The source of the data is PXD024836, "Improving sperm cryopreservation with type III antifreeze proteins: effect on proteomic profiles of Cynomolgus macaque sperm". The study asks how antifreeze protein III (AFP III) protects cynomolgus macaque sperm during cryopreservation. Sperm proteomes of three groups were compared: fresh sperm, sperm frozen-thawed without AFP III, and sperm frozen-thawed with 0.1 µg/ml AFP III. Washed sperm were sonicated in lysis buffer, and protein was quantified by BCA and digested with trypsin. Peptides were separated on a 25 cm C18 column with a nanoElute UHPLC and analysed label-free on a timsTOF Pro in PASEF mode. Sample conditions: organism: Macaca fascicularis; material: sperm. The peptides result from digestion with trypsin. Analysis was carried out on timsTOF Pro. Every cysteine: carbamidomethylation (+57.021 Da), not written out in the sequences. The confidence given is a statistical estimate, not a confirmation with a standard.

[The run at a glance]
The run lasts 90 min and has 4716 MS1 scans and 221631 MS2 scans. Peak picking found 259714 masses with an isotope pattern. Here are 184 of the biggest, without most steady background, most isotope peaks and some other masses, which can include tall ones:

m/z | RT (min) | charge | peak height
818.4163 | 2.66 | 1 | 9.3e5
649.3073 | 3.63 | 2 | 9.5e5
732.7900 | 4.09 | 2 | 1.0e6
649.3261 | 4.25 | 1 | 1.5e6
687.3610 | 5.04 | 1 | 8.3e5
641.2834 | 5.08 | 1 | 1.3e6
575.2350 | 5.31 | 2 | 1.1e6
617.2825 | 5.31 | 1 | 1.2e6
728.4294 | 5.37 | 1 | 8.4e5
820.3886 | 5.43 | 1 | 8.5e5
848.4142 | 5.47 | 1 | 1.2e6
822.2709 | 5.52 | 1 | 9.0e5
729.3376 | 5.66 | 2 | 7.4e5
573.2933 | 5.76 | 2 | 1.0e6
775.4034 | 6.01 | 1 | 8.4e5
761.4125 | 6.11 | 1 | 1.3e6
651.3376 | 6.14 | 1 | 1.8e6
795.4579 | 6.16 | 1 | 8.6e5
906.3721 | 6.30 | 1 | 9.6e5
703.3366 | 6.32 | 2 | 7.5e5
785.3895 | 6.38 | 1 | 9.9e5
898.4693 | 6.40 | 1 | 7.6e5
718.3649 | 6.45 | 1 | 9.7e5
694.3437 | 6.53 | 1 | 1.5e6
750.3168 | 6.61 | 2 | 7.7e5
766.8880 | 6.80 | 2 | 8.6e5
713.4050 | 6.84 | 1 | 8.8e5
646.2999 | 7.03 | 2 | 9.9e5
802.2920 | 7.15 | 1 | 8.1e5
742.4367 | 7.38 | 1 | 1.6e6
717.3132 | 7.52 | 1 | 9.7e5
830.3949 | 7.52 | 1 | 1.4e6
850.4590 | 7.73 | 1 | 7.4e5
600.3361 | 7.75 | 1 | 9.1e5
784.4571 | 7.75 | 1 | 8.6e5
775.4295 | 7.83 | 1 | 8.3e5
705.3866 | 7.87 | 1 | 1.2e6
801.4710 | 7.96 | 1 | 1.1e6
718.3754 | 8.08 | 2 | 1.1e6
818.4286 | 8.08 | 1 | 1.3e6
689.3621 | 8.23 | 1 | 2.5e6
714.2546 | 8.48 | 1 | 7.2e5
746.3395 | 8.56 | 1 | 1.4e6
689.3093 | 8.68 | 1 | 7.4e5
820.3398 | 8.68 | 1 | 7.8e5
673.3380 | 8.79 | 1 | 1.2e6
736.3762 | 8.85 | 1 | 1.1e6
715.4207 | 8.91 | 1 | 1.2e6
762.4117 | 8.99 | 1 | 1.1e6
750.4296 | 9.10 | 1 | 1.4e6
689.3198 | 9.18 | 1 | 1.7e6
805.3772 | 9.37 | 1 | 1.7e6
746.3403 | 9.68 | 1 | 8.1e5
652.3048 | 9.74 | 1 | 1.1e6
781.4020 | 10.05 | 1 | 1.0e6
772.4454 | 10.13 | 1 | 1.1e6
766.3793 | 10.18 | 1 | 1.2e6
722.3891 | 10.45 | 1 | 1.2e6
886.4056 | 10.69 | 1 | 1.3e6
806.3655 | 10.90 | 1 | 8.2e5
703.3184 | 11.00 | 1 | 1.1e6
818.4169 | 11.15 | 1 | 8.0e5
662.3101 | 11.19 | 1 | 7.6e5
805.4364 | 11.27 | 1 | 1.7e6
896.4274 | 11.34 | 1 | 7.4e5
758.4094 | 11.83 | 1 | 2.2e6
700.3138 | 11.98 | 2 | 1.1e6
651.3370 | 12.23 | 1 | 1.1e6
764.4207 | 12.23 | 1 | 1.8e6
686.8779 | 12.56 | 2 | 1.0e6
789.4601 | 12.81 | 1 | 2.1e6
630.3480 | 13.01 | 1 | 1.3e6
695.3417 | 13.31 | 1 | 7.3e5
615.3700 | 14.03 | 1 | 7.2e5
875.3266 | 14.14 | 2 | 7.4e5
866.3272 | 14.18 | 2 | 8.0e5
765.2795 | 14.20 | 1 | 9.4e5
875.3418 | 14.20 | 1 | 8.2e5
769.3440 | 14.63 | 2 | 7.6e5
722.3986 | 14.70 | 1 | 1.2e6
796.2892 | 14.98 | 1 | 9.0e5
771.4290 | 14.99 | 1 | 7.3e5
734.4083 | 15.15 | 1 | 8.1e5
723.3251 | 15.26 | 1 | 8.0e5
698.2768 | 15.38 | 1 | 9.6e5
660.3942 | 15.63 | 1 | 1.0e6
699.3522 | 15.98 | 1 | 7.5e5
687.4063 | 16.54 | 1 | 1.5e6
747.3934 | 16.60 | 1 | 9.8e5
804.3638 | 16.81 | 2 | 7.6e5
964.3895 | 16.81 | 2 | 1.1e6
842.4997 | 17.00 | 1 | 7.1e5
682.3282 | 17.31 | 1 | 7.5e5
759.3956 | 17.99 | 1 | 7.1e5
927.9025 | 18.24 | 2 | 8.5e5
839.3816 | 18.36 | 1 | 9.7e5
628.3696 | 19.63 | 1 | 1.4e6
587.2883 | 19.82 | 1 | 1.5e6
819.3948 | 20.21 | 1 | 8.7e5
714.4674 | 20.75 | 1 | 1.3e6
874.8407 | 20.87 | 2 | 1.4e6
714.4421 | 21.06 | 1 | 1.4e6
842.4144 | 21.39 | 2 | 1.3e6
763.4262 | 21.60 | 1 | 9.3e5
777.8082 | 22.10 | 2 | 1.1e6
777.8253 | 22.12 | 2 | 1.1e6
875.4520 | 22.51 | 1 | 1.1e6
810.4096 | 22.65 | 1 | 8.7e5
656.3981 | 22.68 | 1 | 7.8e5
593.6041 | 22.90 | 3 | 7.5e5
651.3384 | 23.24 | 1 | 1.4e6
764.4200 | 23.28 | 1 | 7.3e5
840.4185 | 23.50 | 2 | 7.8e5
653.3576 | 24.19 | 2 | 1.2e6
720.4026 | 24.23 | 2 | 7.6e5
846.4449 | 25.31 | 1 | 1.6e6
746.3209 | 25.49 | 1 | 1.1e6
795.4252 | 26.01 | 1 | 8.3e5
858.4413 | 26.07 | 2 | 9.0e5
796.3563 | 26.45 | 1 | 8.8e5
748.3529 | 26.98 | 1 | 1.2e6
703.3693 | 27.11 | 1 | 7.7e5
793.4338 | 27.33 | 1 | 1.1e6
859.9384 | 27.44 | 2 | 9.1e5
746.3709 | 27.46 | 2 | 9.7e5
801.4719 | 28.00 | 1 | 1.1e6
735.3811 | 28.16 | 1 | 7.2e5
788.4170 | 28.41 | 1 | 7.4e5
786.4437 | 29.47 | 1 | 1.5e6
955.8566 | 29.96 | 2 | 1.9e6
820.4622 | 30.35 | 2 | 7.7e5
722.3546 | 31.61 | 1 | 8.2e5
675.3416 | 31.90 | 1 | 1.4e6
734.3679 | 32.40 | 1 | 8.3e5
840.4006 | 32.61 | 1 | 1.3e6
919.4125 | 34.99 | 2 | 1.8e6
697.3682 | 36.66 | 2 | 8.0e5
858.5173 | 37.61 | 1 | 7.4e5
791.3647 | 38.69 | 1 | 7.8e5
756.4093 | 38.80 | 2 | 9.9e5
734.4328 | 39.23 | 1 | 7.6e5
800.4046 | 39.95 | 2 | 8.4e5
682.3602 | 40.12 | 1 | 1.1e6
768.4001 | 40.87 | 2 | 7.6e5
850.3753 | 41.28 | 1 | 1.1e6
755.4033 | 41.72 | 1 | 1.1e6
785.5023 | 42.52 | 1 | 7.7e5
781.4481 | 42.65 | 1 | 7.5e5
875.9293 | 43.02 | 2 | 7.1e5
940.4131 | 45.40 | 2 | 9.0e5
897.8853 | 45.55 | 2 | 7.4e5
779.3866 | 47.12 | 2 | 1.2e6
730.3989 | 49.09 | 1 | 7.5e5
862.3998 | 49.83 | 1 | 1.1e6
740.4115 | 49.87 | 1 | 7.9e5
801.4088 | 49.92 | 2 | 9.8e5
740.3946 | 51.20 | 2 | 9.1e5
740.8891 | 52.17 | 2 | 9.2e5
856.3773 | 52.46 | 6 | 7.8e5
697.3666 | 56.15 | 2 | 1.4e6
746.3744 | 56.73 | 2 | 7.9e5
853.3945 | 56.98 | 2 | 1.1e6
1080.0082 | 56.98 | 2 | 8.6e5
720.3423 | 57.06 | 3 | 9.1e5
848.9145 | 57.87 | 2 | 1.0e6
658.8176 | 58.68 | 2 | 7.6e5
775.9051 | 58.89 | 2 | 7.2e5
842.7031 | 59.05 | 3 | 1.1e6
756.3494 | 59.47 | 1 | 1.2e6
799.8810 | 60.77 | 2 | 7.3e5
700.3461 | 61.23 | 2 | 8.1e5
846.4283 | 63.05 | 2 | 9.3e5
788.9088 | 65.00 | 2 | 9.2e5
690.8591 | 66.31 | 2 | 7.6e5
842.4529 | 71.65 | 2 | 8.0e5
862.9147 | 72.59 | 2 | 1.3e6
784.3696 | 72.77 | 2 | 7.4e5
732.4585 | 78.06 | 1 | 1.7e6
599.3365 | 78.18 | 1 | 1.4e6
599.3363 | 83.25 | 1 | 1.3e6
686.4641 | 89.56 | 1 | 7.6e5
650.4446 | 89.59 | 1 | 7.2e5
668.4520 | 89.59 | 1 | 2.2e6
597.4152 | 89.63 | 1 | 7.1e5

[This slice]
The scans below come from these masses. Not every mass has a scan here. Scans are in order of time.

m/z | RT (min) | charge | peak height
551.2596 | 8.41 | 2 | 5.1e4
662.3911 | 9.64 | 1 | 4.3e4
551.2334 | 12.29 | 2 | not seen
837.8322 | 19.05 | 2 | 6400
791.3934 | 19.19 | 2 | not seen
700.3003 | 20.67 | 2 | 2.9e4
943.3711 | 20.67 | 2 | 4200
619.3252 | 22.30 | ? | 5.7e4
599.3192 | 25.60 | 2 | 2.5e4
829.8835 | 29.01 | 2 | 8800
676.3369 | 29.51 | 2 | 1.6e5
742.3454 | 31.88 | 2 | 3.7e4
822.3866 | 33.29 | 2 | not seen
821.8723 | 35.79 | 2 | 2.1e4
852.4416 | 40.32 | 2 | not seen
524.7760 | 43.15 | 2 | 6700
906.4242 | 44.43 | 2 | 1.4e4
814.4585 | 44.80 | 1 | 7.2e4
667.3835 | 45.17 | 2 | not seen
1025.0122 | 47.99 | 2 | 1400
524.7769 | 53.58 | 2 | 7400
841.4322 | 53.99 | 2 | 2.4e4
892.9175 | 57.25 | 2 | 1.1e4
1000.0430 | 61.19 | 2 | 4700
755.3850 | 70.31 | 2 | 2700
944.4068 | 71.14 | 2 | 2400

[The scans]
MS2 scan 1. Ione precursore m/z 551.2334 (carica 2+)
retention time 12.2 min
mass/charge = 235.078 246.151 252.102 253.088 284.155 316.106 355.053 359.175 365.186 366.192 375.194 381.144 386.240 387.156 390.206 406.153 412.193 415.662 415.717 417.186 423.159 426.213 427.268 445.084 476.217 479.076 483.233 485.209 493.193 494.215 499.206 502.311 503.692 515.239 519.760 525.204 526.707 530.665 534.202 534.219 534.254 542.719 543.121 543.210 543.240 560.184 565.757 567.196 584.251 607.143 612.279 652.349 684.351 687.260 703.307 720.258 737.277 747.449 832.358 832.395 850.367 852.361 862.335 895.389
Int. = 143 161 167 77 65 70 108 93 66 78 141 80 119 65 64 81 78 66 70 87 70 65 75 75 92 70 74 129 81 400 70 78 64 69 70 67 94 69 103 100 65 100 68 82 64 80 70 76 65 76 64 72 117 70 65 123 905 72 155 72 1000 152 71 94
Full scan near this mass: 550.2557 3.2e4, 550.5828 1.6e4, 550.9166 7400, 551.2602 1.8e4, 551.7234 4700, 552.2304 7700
Proposed peptide: NHLSCDEAR
Confidence: firm, 98%
Peak identities: 375.194 y3 | 485.209 y8-H2O^2 | 494.215 y8^2 | 542.719 prec-NH3^2 | 720.258 y6-NH3 | 737.277 y6 | 832.358 y7-H2O | 850.367 y7

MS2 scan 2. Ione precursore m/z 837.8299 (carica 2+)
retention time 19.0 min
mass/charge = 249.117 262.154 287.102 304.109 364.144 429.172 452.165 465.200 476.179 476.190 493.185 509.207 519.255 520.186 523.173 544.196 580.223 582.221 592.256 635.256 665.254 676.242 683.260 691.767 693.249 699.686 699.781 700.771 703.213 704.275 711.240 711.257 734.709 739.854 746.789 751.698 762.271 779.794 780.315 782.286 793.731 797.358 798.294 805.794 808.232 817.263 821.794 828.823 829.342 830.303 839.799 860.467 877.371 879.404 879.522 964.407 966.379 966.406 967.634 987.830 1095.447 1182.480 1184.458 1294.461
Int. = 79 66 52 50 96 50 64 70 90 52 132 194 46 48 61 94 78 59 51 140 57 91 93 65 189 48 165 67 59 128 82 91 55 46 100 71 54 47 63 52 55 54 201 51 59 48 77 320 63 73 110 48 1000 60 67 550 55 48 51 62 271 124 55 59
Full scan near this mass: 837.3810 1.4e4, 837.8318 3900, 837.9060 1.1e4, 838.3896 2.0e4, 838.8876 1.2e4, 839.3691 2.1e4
Proposed peptide: no confident match

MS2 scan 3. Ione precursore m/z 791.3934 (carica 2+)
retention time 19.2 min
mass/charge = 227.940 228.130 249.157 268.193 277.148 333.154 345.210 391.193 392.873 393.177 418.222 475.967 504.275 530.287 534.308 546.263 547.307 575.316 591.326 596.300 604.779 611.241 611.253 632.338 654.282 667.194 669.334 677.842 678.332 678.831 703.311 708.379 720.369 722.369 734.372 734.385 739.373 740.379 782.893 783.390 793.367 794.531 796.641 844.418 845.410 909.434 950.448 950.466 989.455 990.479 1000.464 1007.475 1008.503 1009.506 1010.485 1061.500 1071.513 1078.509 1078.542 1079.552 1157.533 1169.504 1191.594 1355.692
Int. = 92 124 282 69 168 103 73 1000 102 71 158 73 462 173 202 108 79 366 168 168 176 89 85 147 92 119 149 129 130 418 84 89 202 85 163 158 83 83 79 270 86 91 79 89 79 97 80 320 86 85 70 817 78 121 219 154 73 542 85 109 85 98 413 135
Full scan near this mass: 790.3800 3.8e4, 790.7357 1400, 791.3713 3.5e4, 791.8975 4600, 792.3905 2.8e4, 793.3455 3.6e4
Proposed peptide: NIYLAGTEEGHIHK
Confidence: firm, 99%
Peak identities: 228.130 b2 | 391.193 b3 | 504.275 b4 | 534.308 y4 | 575.316 b5 | 591.326 y5 | 596.300 y11^2 | 632.338 b6 | 669.334 y12-NH3^2 | 677.842 y12^2 | 720.369 y6 | 734.385 y13^2 | 782.893 prec-NH3^2 | 844.418 b8-H2O | 845.410 b8-NH3 | 950.466 y8 | 989.455 y9-H2O | 990.479 y9-NH3 | 1007.475 y9 | 1061.500 y10-NH3 | 1078.542 y10 | 1079.552 y10 M+1 | 1191.594 y11

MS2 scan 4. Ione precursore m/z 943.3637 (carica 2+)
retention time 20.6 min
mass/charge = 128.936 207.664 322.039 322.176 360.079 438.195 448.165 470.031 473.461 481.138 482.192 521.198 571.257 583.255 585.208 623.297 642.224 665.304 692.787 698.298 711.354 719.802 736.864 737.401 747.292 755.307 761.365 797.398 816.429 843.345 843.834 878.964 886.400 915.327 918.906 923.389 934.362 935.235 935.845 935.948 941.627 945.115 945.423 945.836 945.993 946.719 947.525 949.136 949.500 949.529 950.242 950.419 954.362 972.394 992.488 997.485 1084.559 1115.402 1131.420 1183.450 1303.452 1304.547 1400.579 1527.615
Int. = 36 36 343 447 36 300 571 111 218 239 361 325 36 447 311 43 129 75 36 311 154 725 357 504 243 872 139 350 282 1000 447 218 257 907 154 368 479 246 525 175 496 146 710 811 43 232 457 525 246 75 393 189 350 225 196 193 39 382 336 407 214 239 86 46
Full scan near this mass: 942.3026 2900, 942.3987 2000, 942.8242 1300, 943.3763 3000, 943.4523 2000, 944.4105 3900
Proposed peptide: AECSHGLCCLDCTFR
Confidence: firm, 99%
Peak identities: 583.255 y4 | 585.208 b5 | 642.224 b6 | 698.298 y5 | 719.802 y11^2 | 755.307 b7 | 843.345 y13^2 | 915.327 b8 | 934.362 prec-H2O^2 | 954.362 y7-NH3 | 1131.420 y8 | 1303.452 b11

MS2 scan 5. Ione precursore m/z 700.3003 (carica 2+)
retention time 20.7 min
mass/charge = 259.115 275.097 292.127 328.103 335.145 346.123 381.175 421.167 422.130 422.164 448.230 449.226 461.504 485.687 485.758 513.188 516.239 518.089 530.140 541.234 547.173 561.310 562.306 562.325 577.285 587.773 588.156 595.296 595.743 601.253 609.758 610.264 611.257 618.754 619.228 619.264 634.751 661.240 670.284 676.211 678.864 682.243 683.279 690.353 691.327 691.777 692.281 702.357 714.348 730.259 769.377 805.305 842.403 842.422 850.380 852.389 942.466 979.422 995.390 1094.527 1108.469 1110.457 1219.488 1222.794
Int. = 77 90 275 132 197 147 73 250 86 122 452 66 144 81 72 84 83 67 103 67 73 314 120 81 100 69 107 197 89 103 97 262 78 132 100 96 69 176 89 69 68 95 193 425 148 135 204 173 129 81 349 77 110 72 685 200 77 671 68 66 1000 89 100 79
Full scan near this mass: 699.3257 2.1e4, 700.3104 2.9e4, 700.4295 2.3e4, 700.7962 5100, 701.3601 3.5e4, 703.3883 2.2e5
Proposed peptide: YQEECEILCR
Confidence: firm, 99%
Peak identities: 275.097 b2-NH3 | 292.127 b2 | 335.145 y2 | 421.167 b3 | 448.230 y3 | 547.173 internal-QEEC | 561.310 y4 | 609.758 y9-H2O^2 | 690.353 y5 | 691.777 prec-NH3^2 | 692.281 prec-NH3^2 M+1 | 850.380 y6 | 979.422 y7 | 1108.469 y8 | 1219.488 y9-NH3
Likely co-fragmented peptide: ETDVLQHLSDSR [z=2] - 346.123 b3 | 577.285 y5 | 714.348 y6 | 842.403 y7

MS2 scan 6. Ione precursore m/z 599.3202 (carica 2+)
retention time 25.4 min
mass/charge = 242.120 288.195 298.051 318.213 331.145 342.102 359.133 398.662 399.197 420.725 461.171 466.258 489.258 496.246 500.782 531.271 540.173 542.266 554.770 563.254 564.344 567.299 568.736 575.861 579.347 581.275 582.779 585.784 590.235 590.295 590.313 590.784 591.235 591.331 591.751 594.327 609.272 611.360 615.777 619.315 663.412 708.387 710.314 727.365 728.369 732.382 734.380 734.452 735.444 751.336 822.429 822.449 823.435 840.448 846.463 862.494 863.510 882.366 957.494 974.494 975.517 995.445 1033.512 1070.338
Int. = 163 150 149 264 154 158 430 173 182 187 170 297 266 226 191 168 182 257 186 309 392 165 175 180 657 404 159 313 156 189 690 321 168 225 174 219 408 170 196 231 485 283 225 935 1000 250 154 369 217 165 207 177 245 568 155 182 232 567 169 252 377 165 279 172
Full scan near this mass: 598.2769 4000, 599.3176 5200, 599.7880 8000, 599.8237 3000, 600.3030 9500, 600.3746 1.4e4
Proposed peptide: not identified

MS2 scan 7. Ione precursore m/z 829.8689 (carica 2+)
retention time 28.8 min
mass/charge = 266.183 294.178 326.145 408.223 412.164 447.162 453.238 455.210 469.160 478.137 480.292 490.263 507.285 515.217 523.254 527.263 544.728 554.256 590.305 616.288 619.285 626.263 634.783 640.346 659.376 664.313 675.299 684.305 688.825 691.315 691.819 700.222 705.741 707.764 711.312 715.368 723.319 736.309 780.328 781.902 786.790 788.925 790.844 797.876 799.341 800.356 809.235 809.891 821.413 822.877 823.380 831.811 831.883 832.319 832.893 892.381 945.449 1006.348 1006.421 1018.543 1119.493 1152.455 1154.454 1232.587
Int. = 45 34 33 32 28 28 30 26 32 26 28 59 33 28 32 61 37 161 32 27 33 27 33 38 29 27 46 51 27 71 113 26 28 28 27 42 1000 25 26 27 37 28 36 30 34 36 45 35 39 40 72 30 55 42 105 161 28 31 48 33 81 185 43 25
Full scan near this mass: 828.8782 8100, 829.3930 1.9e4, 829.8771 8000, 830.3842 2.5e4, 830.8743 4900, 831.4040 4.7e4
Proposed peptide: VNPPVPCPEDPYM(ox)K
Confidence: good, 85%
Peak identities: 294.178 internal-PPV | 408.223 b4 | 490.263 b5-NH3 | 507.285 b5 | 554.256 y4 | 626.263 y10^2 | 691.315 y12-CH4SO^2 | 691.819 y12-CH4SO^2 M+1 | 723.319 y12^2 | 797.876 prec-CH4SO^2 | 1152.455 y9

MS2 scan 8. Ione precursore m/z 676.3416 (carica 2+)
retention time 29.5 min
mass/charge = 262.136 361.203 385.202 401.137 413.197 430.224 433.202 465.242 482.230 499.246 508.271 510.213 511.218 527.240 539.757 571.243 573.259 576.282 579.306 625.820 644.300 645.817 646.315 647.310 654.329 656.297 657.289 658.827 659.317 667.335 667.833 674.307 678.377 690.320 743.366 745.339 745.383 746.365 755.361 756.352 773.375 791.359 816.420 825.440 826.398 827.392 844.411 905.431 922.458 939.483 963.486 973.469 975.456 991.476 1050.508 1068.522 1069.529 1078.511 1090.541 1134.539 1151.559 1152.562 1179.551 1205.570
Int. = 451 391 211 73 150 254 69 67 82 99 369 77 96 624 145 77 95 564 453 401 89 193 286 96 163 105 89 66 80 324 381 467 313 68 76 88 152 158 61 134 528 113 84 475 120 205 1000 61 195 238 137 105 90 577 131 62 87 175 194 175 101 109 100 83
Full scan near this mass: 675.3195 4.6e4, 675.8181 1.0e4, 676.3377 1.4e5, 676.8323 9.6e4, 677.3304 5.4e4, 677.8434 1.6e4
Proposed peptide: LGMVQDVTFVDK
Confidence: good, 95%
Peak identities: 262.136 y2 | 361.203 y3 | 508.271 y4 | 644.300 b6 | 667.335 prec-H2O^2 | 667.833 prec-NH3^2 | 743.366 b7 | 816.420 a8 | 826.398 b8-H2O | 827.392 b8-NH3 | 844.411 b8 | 963.486 a9 | 973.469 b9-H2O | 991.476 b9 | 1090.541 b10 | 1205.570 b11

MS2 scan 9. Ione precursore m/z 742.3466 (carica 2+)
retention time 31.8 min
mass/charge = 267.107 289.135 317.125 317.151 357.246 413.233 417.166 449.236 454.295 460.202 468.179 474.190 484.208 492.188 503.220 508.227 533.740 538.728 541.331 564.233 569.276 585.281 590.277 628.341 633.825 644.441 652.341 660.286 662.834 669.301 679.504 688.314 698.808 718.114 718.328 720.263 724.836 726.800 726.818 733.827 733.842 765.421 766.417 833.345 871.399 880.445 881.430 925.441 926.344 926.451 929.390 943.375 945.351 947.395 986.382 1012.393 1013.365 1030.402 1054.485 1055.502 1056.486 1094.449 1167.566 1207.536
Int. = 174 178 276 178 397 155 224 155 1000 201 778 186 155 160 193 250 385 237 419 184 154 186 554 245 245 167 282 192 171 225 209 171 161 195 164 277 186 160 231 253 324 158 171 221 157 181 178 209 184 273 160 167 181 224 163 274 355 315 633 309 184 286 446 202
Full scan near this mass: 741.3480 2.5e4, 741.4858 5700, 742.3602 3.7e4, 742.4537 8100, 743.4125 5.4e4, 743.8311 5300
Proposed peptide: CGVLECSHSPPLK
Confidence: firm, 99%
Peak identities: 289.135 a3 | 317.125 b3 | 357.246 y3 | 454.295 y4 | 541.331 y5 | 564.233 b10^2 | 633.825 y11^2 | 660.286 b12-H2O^2 | 669.301 b12^2 | 733.842 prec-NH3^2 | 765.421 y7 | 925.441 y8 | 943.375 b8 | 1012.393 b9-H2O | 1030.402 b9 | 1054.485 y9 | 1167.566 y10

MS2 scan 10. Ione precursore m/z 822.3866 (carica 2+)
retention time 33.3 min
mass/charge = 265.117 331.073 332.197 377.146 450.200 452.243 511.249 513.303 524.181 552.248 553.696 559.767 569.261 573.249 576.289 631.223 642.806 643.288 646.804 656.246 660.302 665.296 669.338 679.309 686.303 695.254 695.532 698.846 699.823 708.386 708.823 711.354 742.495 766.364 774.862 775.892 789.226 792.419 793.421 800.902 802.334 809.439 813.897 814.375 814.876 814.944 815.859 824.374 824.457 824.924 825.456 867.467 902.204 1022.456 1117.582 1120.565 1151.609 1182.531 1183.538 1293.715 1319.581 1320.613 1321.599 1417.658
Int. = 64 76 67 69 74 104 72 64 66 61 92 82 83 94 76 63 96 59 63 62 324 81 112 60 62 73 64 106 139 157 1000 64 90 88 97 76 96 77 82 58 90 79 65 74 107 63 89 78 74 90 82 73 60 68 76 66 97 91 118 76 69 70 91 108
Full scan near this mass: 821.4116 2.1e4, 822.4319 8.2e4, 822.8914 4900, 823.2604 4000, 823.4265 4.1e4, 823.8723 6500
Proposed peptide: NLPHCETEIFEVR
Confidence: good, 90%
Peak identities: 660.302 y10^2 | 699.823 y11-H2O^2 | 708.823 y11^2 | 792.419 y6 | 813.897 prec-NH3^2 | 1182.531 y9 | 1183.538 y9 M+1 | 1319.581 y10

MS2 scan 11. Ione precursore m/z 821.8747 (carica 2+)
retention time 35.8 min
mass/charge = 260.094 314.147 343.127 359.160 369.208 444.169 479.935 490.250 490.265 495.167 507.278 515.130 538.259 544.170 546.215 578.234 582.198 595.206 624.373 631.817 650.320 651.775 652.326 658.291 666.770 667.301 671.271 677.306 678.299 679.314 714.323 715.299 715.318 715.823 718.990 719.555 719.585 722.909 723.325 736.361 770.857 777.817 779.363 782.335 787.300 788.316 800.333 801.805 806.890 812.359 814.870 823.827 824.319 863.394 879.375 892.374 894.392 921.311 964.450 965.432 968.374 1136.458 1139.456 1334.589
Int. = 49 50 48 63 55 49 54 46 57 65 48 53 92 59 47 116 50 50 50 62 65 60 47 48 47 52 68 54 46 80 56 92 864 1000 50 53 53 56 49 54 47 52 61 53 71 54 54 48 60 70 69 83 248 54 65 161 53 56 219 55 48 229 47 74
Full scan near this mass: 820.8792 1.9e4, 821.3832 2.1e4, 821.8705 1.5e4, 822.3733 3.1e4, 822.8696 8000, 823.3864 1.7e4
Against scan 7, this peptide measures about 15.99 Da lighter. Recurring here: that scan's b5. Shifted by that mass, divided by the ion's charge: that scan's y4 to 538.259, y9 to 1136.458, y12^2 to 715.318.
Proposed peptide: VNPPVPCPEDPYMK
Confidence: good, 90%
Peak identities: 490.265 b5-NH3 | 507.278 b5 | 538.259 y4 | 658.291 y11-NH3^2 | 715.318 y12^2 | 715.823 y12^2 M+1 | 782.335 y6 | 879.375 y7 | 1136.458 y9

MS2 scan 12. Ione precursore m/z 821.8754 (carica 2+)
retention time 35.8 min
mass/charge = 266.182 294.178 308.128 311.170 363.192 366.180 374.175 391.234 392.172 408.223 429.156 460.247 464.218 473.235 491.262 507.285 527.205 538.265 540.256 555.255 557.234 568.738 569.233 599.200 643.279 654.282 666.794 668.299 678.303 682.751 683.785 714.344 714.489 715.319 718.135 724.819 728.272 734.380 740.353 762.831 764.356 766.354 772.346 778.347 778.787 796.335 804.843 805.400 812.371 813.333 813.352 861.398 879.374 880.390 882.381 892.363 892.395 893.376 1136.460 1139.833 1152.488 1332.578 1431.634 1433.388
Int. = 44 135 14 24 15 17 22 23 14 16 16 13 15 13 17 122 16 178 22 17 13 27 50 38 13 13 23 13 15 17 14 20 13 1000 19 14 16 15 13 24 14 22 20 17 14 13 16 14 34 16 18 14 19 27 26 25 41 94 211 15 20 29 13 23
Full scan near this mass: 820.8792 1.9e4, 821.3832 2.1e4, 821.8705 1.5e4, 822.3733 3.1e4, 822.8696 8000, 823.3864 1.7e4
Same precursor as scan 11 and at about the same time. The peaks in common include that scan's b5, y4, y7, y9 and y12^2.
Proposed peptide: VNPPVPCPEDPYMK
Confidence: good, 90%
Peak identities: 294.178 internal-PPV | 311.170 b3 | 408.223 b4 | 507.285 b5 | 538.265 y4 | 568.738 y9^2 | 666.794 y11^2 | 715.319 y12^2 | 764.356 b7 | 772.346 y13^2 | 813.352 prec-NH3^2 | 879.374 y7 | 1136.460 y9 | 1332.578 y11

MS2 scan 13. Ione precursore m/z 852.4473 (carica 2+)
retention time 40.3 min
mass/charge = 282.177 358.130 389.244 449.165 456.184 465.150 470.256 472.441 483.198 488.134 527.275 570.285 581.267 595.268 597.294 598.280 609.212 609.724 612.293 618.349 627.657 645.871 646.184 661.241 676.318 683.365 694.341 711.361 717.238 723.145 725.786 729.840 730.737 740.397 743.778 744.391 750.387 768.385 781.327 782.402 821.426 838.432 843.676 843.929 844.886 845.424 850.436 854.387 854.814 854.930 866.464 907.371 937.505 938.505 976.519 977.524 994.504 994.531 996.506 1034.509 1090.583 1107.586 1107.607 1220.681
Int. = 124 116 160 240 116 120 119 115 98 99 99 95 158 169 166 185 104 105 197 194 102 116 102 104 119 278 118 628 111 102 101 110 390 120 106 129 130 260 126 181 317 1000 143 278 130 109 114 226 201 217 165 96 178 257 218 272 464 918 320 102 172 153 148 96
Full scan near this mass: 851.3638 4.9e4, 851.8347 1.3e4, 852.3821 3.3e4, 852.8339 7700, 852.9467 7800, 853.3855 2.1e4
Proposed peptide: no confident match

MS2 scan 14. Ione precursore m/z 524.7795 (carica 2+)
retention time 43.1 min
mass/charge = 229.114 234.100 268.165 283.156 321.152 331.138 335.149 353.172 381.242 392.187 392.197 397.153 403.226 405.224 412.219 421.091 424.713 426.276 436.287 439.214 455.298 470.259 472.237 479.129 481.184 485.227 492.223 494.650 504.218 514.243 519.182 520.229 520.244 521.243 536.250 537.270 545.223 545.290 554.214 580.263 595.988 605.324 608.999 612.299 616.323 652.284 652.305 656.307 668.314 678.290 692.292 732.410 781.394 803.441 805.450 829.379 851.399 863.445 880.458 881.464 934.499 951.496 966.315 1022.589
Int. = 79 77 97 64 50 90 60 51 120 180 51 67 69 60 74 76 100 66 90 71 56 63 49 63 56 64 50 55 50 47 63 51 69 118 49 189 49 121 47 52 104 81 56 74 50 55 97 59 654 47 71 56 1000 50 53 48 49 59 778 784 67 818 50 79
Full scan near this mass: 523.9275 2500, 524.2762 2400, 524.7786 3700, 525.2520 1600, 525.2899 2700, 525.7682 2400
Proposed peptide: PAVLMQAYR
Confidence: firm, 99%
Peak identities: 268.165 b3 | 321.152 y2-NH3 | 331.138 internal-MQA | 381.242 b4 | 392.197 y3-NH3 | 520.244 y4-NH3 | 537.270 y4 | 668.314 y5 | 781.394 y6 | 863.445 y7-NH3 | 880.458 y7 | 881.464 y7 M+1 | 951.496 y8

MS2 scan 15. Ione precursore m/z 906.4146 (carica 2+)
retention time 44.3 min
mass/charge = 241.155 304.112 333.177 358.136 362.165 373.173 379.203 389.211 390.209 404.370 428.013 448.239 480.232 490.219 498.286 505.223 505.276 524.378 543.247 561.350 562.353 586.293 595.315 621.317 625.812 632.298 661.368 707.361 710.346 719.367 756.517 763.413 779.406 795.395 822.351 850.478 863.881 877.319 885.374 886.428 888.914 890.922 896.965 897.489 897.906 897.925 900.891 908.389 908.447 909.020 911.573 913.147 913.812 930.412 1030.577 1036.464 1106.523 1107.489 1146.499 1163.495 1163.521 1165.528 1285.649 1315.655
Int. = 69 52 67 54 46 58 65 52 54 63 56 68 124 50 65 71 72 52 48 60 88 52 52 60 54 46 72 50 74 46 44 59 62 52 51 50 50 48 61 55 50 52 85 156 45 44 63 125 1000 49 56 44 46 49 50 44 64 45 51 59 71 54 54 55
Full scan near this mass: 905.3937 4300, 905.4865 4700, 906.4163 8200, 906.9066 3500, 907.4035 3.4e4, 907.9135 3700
Proposed peptide: VSTDFVGDSHSSIFDAK
Confidence: tentative, 50%
Peak identities: 333.177 y3 | 886.428 y8-H2O | 897.906 prec-NH3^2 | 908.389 b9 | 1106.523 y10 | 1146.499 y11-NH3 | 1163.521 y11

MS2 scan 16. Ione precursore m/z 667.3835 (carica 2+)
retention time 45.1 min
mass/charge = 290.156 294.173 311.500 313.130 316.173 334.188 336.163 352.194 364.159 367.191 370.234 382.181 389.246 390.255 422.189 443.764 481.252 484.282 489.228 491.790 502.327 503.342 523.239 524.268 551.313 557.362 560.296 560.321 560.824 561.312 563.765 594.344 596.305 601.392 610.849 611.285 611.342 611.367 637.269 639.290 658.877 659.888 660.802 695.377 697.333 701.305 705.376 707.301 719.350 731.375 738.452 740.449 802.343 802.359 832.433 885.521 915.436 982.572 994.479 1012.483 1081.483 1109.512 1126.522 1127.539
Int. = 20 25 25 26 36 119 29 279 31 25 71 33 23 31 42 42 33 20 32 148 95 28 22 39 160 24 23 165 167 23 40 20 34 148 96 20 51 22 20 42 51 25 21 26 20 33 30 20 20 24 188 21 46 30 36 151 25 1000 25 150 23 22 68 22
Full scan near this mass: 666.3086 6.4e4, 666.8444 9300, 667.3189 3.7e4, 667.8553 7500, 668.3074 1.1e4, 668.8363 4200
Proposed peptide: ITHPFHVITLR
Confidence: firm, 99%
Peak identities: 334.188 b3-H2O | 336.163 internal-THP | 352.194 b3 | 367.191 b6^2 | 382.181 internal-HPF | 389.246 y3 | 481.252 internal-PFHV | 491.790 y8^2 | 502.327 y4 | 551.313 y9-H2O^2 | 560.321 y9^2 | 560.824 y9^2 M+1 | 596.305 b5 | 601.392 y5 | 610.849 y10^2 | 658.877 prec-NH3^2 | 695.377 internal-PFHVIT | 738.452 y6 | 832.433 b7 | 885.521 y7 | 982.572 y8

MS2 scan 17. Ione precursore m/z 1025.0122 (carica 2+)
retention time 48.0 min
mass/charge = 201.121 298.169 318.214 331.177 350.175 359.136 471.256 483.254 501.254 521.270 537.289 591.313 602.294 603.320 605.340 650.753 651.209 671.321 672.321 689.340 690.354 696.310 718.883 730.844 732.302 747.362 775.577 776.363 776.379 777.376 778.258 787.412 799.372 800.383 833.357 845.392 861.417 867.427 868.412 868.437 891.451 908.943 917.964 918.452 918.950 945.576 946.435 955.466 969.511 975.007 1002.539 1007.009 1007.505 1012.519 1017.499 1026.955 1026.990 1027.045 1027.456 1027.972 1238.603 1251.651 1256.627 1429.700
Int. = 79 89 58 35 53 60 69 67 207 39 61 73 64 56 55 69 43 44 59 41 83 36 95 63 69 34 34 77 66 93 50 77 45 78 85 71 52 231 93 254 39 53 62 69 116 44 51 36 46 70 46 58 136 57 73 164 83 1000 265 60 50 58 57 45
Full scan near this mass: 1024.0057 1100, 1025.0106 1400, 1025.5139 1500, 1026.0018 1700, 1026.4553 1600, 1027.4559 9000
Proposed peptide: ITTPEEQFTLISSTPQEK
Confidence: good, 90%
Peak identities: 298.169 b3-H2O | 483.254 y4-H2O | 501.254 y4 | 671.321 b6 | 672.321 y6-NH3 | 689.340 y6 | 776.379 y7 | 799.372 b7 | 867.427 y15^2 | 908.943 y16-H2O^2 | 917.964 y16^2 | 918.452 a8 | 946.435 b8 | 1002.539 y9 | 1256.627 b11-NH3 | 1429.700 b13-H2O

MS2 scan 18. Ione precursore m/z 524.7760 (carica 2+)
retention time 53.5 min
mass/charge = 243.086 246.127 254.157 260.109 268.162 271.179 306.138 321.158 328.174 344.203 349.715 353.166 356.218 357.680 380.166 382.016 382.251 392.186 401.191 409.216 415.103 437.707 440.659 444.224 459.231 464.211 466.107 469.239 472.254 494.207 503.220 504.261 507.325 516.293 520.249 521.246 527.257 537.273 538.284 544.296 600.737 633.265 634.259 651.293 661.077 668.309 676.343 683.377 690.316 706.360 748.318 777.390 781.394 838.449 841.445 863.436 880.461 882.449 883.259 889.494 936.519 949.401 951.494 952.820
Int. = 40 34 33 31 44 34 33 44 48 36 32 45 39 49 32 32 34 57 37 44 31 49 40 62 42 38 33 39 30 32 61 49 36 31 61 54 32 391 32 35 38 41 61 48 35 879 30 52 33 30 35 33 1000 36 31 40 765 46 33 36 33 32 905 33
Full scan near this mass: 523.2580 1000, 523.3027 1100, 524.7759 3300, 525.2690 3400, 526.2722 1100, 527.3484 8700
The same precursor as scan 14, but 10 min later. Shared peaks include that scan's b3, y4, y5, y6, y7 and y8.
Proposed peptide: PAVLMQAYR
Confidence: firm, 99%
Peak identities: 268.162 b3 | 392.186 y3-NH3 | 409.216 y3 | 444.224 internal-LMQA | 472.254 internal-VLMQ | 520.249 y4-NH3 | 537.273 y4 | 668.309 y5 | 781.394 y6 | 863.436 y7-NH3 | 880.461 y7 | 951.494 y8

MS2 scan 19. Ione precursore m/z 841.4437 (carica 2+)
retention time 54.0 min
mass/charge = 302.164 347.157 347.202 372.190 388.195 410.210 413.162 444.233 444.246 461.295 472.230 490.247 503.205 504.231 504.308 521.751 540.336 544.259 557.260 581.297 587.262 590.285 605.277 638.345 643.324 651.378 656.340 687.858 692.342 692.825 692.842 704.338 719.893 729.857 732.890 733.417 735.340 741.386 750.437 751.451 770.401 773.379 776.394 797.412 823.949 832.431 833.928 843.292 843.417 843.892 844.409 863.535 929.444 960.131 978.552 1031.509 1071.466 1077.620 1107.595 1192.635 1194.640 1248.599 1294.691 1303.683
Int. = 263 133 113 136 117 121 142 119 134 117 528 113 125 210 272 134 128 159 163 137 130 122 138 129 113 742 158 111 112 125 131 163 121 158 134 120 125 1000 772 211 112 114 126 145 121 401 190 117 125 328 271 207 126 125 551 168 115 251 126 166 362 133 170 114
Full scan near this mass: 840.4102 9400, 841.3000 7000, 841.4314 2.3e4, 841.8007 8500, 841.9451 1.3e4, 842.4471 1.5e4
Proposed peptide: TVTSTDVDIVFSK(carb)VK
Confidence: fair, 80%
Alternatives: TVTSTDVDIVFSKVK(carb) - speculative, 5%
Too few site-determining ions to place the modification firmly.
Peak identities (best match): 302.164 b3 | 472.230 b5-H2O | 490.247 b5 | 504.308 y4 | 587.262 b6-H2O | 605.277 b6 | 638.345 y11-H2O^2 | 651.378 y5 | 704.338 b7 | 733.417 y6-NH3 | 741.386 y13^2 | 750.437 y6 | 832.431 prec-H2O^2 | 863.535 y7 | 978.552 y8 | 1031.509 b10 | 1077.620 y9 | 1192.635 y10

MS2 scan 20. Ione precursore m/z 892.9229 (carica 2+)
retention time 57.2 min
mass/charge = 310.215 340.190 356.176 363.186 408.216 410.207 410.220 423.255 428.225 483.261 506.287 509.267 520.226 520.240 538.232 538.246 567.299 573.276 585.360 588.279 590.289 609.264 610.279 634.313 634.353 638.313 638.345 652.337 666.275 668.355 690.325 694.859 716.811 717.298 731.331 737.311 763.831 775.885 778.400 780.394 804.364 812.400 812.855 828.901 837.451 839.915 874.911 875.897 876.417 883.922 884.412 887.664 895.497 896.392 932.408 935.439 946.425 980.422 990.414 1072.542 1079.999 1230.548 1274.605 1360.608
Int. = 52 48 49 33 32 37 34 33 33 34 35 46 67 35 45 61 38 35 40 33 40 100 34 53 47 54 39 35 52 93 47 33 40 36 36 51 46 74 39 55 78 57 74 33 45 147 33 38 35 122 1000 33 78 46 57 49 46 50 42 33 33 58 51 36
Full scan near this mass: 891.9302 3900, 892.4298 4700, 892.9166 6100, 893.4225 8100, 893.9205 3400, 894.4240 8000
Proposed peptide: QPVTELQGQTDFEHR
Confidence: tentative, 55%
Peak identities: 408.216 b4-H2O | 538.246 b5-NH3 | 588.279 y4 | 668.355 b6 | 778.400 b7-H2O | 804.364 y6 | 828.901 y14^2 | 883.922 prec-H2O^2 | 884.412 prec-NH3^2 | 932.408 y7

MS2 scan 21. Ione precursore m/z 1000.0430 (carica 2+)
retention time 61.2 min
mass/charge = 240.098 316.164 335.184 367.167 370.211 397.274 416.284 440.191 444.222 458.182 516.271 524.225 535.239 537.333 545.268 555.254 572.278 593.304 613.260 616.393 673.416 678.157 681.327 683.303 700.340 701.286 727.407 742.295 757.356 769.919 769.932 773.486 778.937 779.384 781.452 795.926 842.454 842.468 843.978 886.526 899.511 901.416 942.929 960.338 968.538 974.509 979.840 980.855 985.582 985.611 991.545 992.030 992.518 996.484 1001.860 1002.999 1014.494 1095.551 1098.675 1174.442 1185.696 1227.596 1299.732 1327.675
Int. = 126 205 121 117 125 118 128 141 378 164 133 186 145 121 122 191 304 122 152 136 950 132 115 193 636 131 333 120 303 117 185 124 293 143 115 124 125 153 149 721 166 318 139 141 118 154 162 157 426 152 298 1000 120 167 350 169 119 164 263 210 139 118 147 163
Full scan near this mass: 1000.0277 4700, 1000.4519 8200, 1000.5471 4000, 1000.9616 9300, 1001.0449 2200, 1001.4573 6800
Proposed peptide: AMIQQQGGSIVNVGSIVGLK
Confidence: firm, 99%
Peak identities: 316.164 b3 | 416.284 y4 | 444.222 b4 | 555.254 b5-NH3 | 572.278 b5 | 616.393 y6 | 673.416 y7 | 683.303 b6-NH3 | 700.340 b6 | 757.356 b7 | 769.932 y16-NH3^2 | 842.468 y17^2 | 886.526 y9 | 901.416 b9 | 985.611 y10 | 991.545 prec-NH3^2 | 996.484 b10-H2O | 1014.494 b10 | 1095.551 b11-H2O | 1098.675 y11 | 1185.696 y12 | 1227.596 b12 | 1299.732 y14
Likely co-fragmented peptide: ALGLLCVVTNCGEGMDYK [z=2] - 613.260 y5 | 727.407 b7 | 742.295 y6 | 1174.442 y10

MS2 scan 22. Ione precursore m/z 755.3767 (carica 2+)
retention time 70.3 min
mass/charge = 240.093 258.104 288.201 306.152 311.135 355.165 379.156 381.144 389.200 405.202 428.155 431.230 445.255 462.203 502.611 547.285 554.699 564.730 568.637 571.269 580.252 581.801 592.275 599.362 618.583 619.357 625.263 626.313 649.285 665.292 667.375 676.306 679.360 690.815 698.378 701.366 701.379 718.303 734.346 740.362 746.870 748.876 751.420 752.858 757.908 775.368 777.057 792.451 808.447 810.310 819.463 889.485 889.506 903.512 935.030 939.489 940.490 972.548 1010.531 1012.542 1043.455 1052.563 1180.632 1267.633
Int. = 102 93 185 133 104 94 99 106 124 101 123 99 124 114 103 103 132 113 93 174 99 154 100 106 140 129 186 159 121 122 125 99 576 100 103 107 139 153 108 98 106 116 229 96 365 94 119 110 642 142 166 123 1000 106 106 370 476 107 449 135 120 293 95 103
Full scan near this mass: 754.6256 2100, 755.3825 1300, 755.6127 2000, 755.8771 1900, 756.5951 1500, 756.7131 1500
Proposed peptide: IEEQAMGSFLSVAK
Confidence: good, 90%
Peak identities: 571.269 b5 | 746.870 prec-NH3^2 | 751.420 y7 | 808.447 y8 | 939.489 y9 | 1010.531 y10 | 1267.633 y12

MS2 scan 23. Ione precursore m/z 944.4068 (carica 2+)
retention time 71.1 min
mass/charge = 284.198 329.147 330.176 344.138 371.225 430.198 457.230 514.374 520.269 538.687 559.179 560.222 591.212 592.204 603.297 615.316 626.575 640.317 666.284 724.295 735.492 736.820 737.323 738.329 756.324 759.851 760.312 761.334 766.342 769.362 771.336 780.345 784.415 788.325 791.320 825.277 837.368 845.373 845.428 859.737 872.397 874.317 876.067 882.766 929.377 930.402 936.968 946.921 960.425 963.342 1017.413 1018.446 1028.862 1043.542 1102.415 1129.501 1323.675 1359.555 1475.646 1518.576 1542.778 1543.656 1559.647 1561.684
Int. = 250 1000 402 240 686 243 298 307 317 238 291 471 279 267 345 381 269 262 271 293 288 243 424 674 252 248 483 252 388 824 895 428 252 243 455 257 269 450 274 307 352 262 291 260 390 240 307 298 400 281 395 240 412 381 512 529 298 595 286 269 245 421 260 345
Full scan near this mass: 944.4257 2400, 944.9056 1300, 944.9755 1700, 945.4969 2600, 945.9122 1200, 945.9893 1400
Proposed peptide: AVISPDGECSIDDLSFY
Confidence: firm, 99%
Peak identities: 284.198 b3 | 329.147 y2 | 371.225 b4 | 640.317 b7 | 769.362 b8 | 872.397 y7 | 929.377 b9 | 1129.501 b11 | 1359.555 b13 | 1559.647 b15

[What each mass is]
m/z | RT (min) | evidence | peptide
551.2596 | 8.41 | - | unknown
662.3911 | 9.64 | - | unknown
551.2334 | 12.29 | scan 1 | NHLSCDEAR
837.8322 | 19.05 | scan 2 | unknown
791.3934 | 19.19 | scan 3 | NIYLAGTEEGHIHK
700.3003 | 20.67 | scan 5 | YQEECEILCR
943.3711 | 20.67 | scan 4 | AECSHGLCCLDCTFR
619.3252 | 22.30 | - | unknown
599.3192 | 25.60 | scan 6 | unknown
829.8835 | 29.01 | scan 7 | VNPPVPCPEDPYM(ox)K
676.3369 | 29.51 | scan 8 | LGMVQDVTFVDK
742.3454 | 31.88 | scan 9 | CGVLECSHSPPLK
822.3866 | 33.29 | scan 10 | NLPHCETEIFEVR
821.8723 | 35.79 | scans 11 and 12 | VNPPVPCPEDPYMK
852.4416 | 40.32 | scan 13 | unknown
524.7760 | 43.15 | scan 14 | PAVLMQAYR
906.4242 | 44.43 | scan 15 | VSTDFVGDSHSSIFDAK (uncertain)
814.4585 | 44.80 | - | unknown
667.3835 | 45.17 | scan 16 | ITHPFHVITLR
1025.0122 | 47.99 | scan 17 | ITTPEEQFTLISSTPQEK
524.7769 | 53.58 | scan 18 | PAVLMQAYR
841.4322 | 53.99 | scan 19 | TVTSTDVDIVFSK(carb)VK (site uncertain)
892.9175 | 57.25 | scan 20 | QPVTELQGQTDFEHR (uncertain)
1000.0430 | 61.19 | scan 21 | AMIQQQGGSIVNVGSIVGLK
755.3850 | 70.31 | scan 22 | IEEQAMGSFLSVAK
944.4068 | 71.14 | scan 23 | AVISPDGECSIDDLSFY